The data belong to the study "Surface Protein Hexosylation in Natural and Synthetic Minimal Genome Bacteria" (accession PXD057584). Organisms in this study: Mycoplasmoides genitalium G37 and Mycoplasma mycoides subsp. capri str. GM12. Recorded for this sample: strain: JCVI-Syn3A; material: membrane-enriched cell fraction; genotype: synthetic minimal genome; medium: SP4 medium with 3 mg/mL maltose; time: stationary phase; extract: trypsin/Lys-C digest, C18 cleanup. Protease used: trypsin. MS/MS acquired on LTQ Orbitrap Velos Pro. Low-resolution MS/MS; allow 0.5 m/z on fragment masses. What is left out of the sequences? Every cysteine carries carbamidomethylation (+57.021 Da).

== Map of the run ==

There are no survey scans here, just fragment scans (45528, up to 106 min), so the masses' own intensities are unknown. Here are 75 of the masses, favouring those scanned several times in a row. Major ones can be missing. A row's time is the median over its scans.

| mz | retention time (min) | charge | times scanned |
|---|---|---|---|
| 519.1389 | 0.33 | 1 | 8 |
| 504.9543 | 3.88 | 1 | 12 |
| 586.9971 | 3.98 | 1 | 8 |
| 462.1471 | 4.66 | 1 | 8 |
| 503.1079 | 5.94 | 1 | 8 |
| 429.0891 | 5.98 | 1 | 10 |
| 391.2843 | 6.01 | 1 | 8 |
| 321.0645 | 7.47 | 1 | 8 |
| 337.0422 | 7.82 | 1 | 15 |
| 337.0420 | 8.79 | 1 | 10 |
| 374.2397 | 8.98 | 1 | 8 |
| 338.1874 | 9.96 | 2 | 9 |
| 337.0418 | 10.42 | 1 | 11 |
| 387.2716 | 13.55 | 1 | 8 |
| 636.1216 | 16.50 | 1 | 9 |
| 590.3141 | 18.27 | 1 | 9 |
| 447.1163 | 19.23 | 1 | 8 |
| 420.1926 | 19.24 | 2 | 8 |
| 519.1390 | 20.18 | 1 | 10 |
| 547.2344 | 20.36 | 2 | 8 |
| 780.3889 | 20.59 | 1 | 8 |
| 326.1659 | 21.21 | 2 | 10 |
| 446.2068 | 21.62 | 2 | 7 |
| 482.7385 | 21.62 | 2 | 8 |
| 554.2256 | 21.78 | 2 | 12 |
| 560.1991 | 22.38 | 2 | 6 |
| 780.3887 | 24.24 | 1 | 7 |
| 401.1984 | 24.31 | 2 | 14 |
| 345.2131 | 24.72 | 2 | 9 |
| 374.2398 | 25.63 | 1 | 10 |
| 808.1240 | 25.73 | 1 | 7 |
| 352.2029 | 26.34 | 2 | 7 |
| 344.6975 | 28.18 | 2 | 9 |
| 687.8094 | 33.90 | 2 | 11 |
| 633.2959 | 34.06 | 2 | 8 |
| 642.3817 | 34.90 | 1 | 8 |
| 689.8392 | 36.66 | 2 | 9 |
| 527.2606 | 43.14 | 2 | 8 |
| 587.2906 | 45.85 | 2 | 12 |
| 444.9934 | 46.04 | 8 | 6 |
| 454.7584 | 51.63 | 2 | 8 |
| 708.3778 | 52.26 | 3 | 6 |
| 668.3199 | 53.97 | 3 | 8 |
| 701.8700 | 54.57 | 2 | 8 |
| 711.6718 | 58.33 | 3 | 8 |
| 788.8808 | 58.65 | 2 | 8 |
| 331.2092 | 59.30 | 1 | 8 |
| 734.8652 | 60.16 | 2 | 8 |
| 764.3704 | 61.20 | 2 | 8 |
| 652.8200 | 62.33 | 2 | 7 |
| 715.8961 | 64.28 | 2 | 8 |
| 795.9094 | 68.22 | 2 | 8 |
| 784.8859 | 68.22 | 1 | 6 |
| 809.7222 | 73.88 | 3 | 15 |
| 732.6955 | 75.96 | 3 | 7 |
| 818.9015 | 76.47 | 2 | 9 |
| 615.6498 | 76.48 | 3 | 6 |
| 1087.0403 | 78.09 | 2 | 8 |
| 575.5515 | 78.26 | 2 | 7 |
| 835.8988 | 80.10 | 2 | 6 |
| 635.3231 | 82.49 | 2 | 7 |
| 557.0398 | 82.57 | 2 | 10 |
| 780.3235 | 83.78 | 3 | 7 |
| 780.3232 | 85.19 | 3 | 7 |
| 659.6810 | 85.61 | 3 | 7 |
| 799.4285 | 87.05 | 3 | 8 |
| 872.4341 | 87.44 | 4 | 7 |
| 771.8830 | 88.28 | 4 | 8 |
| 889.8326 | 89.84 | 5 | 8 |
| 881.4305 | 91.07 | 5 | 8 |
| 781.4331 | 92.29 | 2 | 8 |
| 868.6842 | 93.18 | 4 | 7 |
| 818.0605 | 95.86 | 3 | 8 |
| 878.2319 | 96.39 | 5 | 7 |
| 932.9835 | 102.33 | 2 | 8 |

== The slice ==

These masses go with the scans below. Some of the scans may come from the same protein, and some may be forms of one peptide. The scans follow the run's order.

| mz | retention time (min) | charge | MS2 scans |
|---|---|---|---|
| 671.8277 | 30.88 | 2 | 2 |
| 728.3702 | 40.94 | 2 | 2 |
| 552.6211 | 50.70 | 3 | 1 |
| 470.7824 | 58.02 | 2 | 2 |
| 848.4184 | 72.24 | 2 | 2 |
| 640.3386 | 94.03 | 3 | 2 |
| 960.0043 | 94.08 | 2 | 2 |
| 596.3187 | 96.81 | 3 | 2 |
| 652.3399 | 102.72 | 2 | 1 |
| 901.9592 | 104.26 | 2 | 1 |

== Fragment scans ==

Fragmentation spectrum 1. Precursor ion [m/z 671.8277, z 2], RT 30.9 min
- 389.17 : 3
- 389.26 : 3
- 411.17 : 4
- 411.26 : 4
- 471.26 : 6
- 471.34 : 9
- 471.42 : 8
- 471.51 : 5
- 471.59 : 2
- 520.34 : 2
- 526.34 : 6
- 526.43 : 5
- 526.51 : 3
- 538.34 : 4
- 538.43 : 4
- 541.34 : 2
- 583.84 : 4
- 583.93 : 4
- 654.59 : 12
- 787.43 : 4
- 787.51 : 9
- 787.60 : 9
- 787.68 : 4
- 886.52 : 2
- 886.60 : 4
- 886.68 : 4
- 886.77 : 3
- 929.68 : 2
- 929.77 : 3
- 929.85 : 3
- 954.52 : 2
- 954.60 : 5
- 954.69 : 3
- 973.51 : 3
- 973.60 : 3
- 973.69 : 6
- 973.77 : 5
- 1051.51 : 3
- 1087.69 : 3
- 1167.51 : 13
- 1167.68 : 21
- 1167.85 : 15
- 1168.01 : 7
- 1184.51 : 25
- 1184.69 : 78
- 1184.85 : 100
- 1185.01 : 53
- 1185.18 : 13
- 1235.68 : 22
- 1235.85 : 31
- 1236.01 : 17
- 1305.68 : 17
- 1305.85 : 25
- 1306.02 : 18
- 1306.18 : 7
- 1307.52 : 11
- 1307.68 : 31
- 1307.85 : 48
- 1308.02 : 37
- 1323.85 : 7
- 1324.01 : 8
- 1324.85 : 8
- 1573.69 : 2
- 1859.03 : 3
Fragment matches: 389.26 -> y3 | 526.34 -> y4 | 787.51 -> y6 | 886.68 -> y7 | 973.69 -> y8 | 1087.69 -> y9 | 1184.85 -> y10 | 954.60 -> b9 | 1167.68 -> y10-NH3 | 538.34 -> b6-H2O | 1051.51 -> b10-NH3
Shortlist: {"ASPNSVNFHNQK": 0.90}

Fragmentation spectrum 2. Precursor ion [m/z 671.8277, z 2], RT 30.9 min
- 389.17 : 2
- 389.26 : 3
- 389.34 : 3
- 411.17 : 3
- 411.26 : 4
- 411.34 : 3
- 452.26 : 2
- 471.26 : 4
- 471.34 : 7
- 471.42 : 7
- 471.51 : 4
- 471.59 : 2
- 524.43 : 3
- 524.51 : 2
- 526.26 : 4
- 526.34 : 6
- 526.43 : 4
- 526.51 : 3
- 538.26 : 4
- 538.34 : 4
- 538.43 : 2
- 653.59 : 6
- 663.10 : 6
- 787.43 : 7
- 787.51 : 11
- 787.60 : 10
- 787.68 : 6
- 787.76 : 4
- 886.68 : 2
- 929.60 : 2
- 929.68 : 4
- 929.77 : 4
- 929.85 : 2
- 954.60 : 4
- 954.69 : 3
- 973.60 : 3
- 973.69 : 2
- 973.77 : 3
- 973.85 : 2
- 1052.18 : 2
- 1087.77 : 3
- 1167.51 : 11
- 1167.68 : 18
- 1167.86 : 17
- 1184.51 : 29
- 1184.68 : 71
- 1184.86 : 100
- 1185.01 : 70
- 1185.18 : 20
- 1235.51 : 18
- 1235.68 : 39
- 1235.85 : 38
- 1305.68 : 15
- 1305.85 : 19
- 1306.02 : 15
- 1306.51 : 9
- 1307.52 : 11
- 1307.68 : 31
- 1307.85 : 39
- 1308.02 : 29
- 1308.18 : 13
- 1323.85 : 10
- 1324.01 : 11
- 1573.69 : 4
Same precursor as scan 1 and at about the same time. Shared peaks include that scan's b9, y3, y4, y6, y7, y8, y9 and y10.
Fragment matches: 389.26 -> y3 | 526.34 -> y4 | 787.51 -> y6 | 886.68 -> y7 | 973.60 -> y8 | 1087.77 -> y9 | 1184.86 -> y10 | 954.60 -> b9 | 1167.68 -> y10-NH3 | 538.34 -> b6-H2O | 663.10 -> p-H2O++
Shortlist: {"ASPNSVNFHNQK": 0.80, "none of these": 0.20}

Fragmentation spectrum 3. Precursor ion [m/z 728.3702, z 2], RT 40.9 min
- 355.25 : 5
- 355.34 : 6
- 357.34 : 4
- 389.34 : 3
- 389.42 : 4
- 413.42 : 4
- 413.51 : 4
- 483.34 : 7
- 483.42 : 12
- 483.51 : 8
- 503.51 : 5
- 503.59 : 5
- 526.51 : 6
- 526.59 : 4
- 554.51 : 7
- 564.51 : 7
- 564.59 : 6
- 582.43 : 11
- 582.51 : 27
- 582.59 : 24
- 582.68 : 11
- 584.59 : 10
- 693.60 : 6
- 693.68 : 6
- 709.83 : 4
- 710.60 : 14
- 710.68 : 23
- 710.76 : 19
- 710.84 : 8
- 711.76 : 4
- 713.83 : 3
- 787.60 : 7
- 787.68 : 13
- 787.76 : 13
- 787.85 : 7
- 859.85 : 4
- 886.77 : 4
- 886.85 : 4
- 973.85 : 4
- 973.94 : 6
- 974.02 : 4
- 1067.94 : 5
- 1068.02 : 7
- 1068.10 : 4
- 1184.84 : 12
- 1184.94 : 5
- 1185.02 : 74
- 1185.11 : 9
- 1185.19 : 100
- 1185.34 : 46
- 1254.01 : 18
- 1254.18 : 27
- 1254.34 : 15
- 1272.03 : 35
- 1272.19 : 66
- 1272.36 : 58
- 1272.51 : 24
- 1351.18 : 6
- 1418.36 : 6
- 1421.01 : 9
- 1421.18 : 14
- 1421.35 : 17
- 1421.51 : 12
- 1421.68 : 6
Fragment matches: 389.42 -> y3 | 526.51 -> y4 | 787.76 -> y6 | 886.77 -> y7 | 973.94 -> y8 | 1185.02 -> y10 | 1272.03 -> y11 | 483.42 -> b5 | 1067.94 -> b10 | 1254.01 -> y11-H2O
Shortlist: {"IASPNSVNFHNQK": 0.45, "none of these": 0.55}

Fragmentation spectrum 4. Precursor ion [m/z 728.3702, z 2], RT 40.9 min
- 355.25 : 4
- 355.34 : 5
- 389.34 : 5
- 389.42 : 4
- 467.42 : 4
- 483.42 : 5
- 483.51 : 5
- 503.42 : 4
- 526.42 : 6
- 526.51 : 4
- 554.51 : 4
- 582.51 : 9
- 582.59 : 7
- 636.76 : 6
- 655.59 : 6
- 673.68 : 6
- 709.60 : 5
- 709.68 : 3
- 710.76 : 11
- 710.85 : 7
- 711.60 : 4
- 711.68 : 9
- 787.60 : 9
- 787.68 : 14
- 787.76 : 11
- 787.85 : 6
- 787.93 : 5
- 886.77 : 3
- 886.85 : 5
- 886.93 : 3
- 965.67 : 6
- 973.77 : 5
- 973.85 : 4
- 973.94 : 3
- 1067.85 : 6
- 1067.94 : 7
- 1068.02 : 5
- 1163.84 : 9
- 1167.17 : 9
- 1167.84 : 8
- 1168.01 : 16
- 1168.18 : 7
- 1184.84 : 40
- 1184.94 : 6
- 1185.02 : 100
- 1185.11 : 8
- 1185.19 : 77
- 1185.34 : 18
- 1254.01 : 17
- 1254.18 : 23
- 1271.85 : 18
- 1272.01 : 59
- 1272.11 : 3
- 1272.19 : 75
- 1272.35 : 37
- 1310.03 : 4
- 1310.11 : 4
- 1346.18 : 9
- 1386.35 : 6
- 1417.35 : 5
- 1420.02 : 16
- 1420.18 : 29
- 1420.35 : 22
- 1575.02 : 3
Compared with scan 1, the neutral mass is about 113.08 Da heavier. Shared peaks include scan 1's y3, y4, y6, y7, y8 and y10. Moved by the same mass: scan 1's b9 to 1067.85 (b10 here).
Fragment matches: 389.34 -> y3 | 526.42 -> y4 | 673.68 -> y5 | 787.68 -> y6 | 886.85 -> y7 | 973.77 -> y8 | 1185.02 -> y10 | 1272.01 -> y11 | 636.76 -> y11++ | 483.42 -> b5 | 1067.85 -> b10 | 1310.03 -> b12 | 1167.84 -> y10-NH3 | 1163.84 -> b11-H2O | 582.51 -> b11-H2O++
Shortlist: {"IASPNSVNFHNQK": 0.99}

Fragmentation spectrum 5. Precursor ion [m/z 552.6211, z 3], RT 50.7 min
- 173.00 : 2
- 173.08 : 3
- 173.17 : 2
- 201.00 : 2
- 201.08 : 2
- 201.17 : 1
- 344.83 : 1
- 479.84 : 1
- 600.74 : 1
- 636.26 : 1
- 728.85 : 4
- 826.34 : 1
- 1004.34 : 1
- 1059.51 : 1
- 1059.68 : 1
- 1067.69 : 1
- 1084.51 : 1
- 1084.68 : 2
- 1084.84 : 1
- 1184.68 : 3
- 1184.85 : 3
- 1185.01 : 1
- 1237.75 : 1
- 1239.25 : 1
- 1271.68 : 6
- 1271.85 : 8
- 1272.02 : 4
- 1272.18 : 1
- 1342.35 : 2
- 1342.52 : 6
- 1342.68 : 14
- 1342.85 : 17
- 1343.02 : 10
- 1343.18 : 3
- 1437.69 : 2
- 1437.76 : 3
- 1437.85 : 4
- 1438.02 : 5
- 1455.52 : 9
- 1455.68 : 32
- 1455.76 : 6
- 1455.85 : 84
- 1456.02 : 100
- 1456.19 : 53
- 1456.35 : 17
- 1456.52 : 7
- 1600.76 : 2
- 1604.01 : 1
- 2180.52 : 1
Fragment matches: 1184.85 -> y10 | 1271.85 -> y11 | 1342.85 -> y12 | 1456.02 -> y13 | 728.85 -> y13++ | 201.08 -> b2 | 1438.02 -> y13-H2O | 173.08 -> a2
Shortlist: {"TVIASPNSVNFHNQK": 0.90}

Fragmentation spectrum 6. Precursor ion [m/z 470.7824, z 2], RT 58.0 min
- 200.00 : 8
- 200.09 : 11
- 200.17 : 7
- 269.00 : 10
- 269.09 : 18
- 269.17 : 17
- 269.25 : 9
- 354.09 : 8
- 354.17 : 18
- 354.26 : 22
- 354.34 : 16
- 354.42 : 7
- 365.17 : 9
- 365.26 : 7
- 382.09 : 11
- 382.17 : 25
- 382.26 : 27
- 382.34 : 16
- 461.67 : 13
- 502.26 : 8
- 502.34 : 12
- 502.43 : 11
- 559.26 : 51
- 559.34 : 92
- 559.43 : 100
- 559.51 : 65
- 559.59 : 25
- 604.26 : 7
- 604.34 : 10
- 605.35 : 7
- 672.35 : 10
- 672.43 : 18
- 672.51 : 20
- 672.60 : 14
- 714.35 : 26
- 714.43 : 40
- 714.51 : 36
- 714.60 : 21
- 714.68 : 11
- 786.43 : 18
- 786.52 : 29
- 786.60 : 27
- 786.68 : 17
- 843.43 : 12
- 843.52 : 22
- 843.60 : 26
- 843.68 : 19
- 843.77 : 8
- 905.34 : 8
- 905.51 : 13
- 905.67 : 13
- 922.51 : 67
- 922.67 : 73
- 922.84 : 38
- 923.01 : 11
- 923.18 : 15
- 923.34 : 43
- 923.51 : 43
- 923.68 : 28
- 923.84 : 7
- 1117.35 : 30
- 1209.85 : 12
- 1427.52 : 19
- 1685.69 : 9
Fragment matches: 502.34 -> y4 | 559.43 -> y5 | 672.51 -> y6 | 786.52 -> y7 | 843.60 -> y8 | 269.09 -> b3 | 382.26 -> b4 | 365.17 -> b4-NH3 | 354.26 -> a4 | 461.67 -> p-H2O++
Shortlist: {"PGNLGTLIR": 0.90}

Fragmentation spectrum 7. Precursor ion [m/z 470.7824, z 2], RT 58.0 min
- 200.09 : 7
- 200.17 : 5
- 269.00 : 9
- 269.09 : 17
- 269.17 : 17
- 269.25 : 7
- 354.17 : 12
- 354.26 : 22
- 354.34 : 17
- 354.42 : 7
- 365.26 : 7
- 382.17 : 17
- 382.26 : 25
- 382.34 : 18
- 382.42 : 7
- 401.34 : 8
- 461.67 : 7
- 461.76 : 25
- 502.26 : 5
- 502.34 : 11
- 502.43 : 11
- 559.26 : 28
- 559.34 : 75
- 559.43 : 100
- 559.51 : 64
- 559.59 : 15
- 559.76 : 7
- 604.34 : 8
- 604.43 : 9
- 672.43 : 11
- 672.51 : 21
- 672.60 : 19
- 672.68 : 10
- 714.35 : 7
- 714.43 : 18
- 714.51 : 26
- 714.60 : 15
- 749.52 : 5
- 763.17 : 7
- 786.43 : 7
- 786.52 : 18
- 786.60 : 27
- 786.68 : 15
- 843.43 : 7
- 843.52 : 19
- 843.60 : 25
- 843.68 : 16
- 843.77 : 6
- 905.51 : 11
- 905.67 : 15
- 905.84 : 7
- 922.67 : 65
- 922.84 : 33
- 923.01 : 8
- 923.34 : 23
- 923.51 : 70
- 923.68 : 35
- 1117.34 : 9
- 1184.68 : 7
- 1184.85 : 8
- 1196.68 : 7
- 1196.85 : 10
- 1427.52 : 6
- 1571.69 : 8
Same precursor as scan 6 and at about the same time. Recurring here: that scan's b3, b4, y4, y5, y6, y7 and y8.
Fragment matches: 401.34 -> y3 | 502.34 -> y4 | 559.43 -> y5 | 672.51 -> y6 | 786.60 -> y7 | 843.60 -> y8 | 269.09 -> b3 | 382.26 -> b4 | 365.26 -> b4-NH3 | 749.52 -> b8-NH3 | 354.26 -> a4 | 461.76 -> p-H2O++
Shortlist: {"PGNLGTLIR": 0.90}

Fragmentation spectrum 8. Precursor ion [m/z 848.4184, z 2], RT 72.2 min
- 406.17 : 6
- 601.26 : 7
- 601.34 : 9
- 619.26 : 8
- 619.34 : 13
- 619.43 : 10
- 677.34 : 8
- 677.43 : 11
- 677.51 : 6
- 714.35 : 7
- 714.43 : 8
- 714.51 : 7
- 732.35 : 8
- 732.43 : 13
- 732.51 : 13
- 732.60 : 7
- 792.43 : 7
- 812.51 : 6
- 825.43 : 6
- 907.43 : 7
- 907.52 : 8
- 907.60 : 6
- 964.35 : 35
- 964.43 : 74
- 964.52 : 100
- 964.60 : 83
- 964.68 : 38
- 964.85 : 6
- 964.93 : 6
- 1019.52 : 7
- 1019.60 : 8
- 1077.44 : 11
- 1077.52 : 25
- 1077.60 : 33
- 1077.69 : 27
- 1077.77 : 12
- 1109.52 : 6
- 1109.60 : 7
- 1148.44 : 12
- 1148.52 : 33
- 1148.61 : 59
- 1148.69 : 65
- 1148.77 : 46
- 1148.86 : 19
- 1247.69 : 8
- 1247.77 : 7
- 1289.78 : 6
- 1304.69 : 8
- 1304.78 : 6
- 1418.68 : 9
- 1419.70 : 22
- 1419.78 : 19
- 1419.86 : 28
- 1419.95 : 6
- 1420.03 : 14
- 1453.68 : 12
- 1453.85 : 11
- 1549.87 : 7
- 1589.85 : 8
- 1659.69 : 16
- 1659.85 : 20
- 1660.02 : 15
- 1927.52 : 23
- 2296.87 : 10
Fragment matches: 406.17 -> y3 | 677.43 -> y6 | 792.43 -> y7 | 907.52 -> y8 | 964.52 -> y9 | 1077.60 -> y10 | 1148.69 -> y11 | 1247.69 -> y12 | 1304.69 -> y13 | 1419.86 -> y14 | 619.34 -> b6 | 732.51 -> b7 | 1019.60 -> b10 | 1549.87 -> b15 | 601.34 -> b6-H2O | 714.43 -> b7-H2O
Shortlist: {"YIN(deam)GVAIGDDTGICVK": 0.95}

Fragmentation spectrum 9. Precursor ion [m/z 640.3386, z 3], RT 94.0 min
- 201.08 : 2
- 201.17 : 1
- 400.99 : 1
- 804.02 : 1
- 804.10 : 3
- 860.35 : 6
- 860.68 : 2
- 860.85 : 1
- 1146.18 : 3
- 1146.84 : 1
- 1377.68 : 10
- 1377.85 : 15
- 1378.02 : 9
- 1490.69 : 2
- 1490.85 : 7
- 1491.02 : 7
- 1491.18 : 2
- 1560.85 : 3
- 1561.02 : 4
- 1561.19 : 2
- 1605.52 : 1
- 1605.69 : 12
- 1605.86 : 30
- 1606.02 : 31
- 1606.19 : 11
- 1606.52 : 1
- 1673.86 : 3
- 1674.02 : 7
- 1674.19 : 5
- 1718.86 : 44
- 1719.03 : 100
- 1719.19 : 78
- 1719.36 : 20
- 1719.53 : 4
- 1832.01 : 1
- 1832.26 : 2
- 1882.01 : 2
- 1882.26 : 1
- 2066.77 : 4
Fragment matches: 1377.85 -> y11 | 1491.02 -> y12 | 1606.02 -> y13 | 1719.03 -> y14 | 860.35 -> y14++ | 1832.01 -> y15 | 201.17 -> b2
Shortlist: {"SLLDIPEYVEIEENKK": 0.90}

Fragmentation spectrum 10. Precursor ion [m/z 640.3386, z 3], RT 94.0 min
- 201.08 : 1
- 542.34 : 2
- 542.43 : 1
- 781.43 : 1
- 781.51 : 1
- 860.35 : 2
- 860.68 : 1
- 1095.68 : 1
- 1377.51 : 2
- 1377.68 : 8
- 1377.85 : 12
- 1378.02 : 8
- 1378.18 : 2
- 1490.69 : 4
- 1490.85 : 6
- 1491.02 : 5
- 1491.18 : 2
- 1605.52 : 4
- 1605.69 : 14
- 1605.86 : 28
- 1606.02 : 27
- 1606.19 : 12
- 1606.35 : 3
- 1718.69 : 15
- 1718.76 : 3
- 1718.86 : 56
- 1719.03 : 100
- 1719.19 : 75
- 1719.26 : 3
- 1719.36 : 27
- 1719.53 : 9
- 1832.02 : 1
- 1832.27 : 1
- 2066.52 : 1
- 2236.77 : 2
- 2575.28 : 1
Same precursor as scan 9 and at about the same time. Recurring here: that scan's y11, y12, y13, y14 and y15.
Fragment matches: 1377.85 -> y11 | 1490.85 -> y12 | 1605.86 -> y13 | 1719.03 -> y14 | 1832.02 -> y15 | 542.34 -> b5
Shortlist: {"SLLDIPEYVEIEENKK": 0.90}

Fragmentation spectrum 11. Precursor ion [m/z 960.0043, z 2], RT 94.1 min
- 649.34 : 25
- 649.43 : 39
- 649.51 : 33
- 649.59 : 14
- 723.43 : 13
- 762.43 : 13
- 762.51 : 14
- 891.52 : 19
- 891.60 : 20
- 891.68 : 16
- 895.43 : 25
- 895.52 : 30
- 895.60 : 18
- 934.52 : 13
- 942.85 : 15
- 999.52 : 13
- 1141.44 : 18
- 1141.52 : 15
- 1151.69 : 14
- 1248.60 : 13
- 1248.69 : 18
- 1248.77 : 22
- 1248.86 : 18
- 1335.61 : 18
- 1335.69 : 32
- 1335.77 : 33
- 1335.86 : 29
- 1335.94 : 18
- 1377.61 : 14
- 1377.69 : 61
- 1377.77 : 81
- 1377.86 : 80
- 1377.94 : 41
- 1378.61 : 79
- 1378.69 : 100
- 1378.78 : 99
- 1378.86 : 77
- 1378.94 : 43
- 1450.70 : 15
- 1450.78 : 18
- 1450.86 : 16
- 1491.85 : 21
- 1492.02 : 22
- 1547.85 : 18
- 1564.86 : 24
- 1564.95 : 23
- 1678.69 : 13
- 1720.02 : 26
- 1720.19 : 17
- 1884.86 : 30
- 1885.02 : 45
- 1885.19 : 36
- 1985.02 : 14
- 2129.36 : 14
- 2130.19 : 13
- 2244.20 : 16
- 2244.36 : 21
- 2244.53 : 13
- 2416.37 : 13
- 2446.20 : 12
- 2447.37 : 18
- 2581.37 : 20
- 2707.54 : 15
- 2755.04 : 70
Fragment matches: 1151.69 -> y9 | 1377.77 -> y11 | 1141.52 -> b10-H2O
Shortlist: {"SLLDIPEYVEIEENKK": 0.60, "none of these": 0.40}

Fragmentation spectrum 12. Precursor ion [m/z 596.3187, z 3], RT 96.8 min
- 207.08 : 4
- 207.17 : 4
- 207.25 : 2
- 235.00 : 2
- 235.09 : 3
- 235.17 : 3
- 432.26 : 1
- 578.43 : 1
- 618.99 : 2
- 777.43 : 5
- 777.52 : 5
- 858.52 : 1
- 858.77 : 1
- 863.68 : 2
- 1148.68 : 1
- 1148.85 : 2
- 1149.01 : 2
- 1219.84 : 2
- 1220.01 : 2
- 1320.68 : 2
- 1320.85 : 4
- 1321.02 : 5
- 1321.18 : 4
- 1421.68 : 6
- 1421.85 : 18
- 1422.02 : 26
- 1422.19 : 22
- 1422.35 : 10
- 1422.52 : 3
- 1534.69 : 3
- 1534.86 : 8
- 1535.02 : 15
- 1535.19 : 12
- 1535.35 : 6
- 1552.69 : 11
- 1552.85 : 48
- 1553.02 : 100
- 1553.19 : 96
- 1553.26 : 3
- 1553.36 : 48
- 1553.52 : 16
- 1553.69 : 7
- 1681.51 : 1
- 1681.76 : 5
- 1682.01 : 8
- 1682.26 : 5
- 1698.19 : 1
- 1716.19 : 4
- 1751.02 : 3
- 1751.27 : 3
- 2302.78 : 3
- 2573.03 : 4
Fragment matches: 1148.85 -> y10 | 1220.01 -> y11 | 1321.02 -> y12 | 1422.02 -> y13 | 1553.02 -> y14 | 1716.19 -> y15 | 235.09 -> b2 | 1535.02 -> y14-H2O | 207.17 -> a2
Shortlist: {"AYMTTAIALYDAINKK": 0.90}

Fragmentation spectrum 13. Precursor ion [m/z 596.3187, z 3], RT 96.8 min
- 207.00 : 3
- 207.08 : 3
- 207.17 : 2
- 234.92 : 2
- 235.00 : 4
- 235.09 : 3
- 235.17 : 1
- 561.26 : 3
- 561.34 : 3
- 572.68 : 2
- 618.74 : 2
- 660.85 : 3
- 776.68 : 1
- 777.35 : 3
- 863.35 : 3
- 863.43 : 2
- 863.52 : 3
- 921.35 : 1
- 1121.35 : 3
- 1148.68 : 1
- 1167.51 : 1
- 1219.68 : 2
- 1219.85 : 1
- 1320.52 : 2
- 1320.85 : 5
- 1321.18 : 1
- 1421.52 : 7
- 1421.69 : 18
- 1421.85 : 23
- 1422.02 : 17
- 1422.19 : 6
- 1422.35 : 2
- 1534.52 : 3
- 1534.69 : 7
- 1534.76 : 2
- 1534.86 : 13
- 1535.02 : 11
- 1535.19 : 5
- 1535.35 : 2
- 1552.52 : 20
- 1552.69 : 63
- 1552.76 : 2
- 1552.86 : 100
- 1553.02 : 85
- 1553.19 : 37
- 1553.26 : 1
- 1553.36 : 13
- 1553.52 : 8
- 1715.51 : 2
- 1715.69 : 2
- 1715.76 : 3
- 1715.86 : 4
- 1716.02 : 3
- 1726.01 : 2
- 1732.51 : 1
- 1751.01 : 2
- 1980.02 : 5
The same precursor as scan 12 and at about the same time. Shared peaks include that scan's b2, y10, y11, y12, y13, y14 and y15.
Fragment matches: 1148.68 -> y10 | 1219.68 -> y11 | 1320.85 -> y12 | 660.85 -> y12++ | 1421.85 -> y13 | 1552.86 -> y14 | 777.35 -> y14++ | 1715.86 -> y15 | 235.00 -> b2 | 1534.86 -> y14-H2O | 207.08 -> a2
Shortlist: {"AYMTTAIALYDAINKK": 0.90}

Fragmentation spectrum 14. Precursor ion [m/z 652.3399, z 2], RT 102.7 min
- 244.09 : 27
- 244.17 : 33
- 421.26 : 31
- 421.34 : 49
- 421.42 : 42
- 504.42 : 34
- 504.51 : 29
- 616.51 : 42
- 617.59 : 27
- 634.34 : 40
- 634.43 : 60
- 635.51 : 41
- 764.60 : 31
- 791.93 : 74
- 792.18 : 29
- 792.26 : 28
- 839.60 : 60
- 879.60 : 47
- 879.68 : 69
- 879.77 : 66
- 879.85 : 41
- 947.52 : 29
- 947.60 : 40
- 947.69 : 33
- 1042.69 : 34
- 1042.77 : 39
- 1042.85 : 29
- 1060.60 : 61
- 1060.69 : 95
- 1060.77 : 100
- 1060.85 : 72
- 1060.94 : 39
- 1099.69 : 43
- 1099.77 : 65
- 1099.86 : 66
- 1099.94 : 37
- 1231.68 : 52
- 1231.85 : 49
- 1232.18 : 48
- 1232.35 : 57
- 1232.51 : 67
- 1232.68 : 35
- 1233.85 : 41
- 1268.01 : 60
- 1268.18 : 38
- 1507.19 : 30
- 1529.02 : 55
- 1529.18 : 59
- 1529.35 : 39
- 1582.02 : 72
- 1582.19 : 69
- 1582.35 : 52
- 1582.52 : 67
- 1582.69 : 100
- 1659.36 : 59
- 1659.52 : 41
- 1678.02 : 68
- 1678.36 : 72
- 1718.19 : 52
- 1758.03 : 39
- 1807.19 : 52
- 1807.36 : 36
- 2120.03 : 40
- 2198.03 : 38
Fragment matches: 504.42 -> y4 | 764.60 -> y6 | 879.68 -> y7 | 1042.77 -> y8 | 1099.86 -> y9 | 947.60 -> b8 | 1060.77 -> b9 | 244.17 -> y2 or b3-H2O
Shortlist: {"GFGYDFIFIPK": 0.90}

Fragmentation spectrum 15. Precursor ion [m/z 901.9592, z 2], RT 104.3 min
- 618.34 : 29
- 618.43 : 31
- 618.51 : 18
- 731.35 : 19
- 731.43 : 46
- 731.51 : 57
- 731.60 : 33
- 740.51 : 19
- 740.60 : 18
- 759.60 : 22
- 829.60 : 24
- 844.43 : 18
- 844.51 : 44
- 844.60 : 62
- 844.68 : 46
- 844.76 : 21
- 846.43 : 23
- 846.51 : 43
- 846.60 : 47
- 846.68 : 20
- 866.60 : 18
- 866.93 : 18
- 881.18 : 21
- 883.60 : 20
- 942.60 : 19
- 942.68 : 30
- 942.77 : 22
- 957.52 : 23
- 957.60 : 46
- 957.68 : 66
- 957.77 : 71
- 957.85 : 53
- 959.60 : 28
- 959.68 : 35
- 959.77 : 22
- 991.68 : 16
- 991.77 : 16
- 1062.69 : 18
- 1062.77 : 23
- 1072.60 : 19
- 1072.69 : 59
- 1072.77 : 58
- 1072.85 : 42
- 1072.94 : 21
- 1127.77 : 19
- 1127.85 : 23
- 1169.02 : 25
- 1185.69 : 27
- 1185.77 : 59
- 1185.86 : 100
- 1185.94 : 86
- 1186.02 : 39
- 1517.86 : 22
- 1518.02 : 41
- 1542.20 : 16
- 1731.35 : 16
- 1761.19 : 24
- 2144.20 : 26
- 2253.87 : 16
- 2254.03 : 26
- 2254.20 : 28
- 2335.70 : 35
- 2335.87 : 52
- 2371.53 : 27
Fragment matches: 618.43 -> y5 | 731.51 -> y6 | 844.60 -> y7 | 957.77 -> y8 | 846.60 -> b7 | 959.68 -> b8 | 1072.69 -> b9 | 1185.86 -> b10 | 1542.20 -> b13 | 829.60 -> b7-NH3 | 942.68 -> b8-NH3
Shortlist: {"IDFENNILLLDQIQD": 0.45, "none of these": 0.55}

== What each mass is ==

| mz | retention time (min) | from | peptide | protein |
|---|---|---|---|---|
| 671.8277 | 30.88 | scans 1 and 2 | ASPNSVNFHNQK | RNA 2'-O ribose methyltransferase substrate binding family protein (A0AAE2EHF7) |
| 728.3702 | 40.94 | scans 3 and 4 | IASPNSVNFHNQK | RNA 2'-O ribose methyltransferase substrate binding family protein (A0AAE2EHF7) |
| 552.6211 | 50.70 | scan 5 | TVIASPNSVNFHNQK | RNA 2'-O ribose methyltransferase substrate binding family protein (A0AAE2EHF7) |
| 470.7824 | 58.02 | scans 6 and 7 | PGNLGTLIR | RNA 2'-O ribose methyltransferase substrate binding family protein (A0AAE2EHF7) |
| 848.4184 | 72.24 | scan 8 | YIN(deam)GVAIGDDTGICVK | MSC_0616 |
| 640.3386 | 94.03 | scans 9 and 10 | SLLDIPEYVEIEENKK | MSC_0616 |
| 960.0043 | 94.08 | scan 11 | SLLDIPEYVEIEENKK (uncertain) | MSC_0616, if the peptide is right |
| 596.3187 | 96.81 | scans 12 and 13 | AYMTTAIALYDAINKK | MSC_0616 |
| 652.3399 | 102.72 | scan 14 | GFGYDFIFIPK | MSC_0616 |
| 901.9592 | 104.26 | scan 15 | IDFENNILLLDQIQD (only a guess) | RNA 2'-O ribose methyltransferase substrate binding family protein (A0AAE2EHF7), if the peptide is right |

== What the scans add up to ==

- Scans 1, 4, 5, 6 and 7: 4 peptides of RNA 2'-O ribose methyltransferase substrate binding family protein (TS59_0556, A0AAE2EHF7, Mycoplasma mycoides). These scans cover residues 117-125 and 134-148 of its 255 residues. Scans 2, 3 and 15 may belong here too.
- Scans 8, 9, 10, 12, 13 and 14: 4 peptides of dITP/XTP pyrophosphatase (MSC_0616, Q6MT00, Mycoplasma mycoides). These scans cover residues 30-45, 61-76, 118-133 and 155-165 of its 200 residues. Scan 11 may belong here too.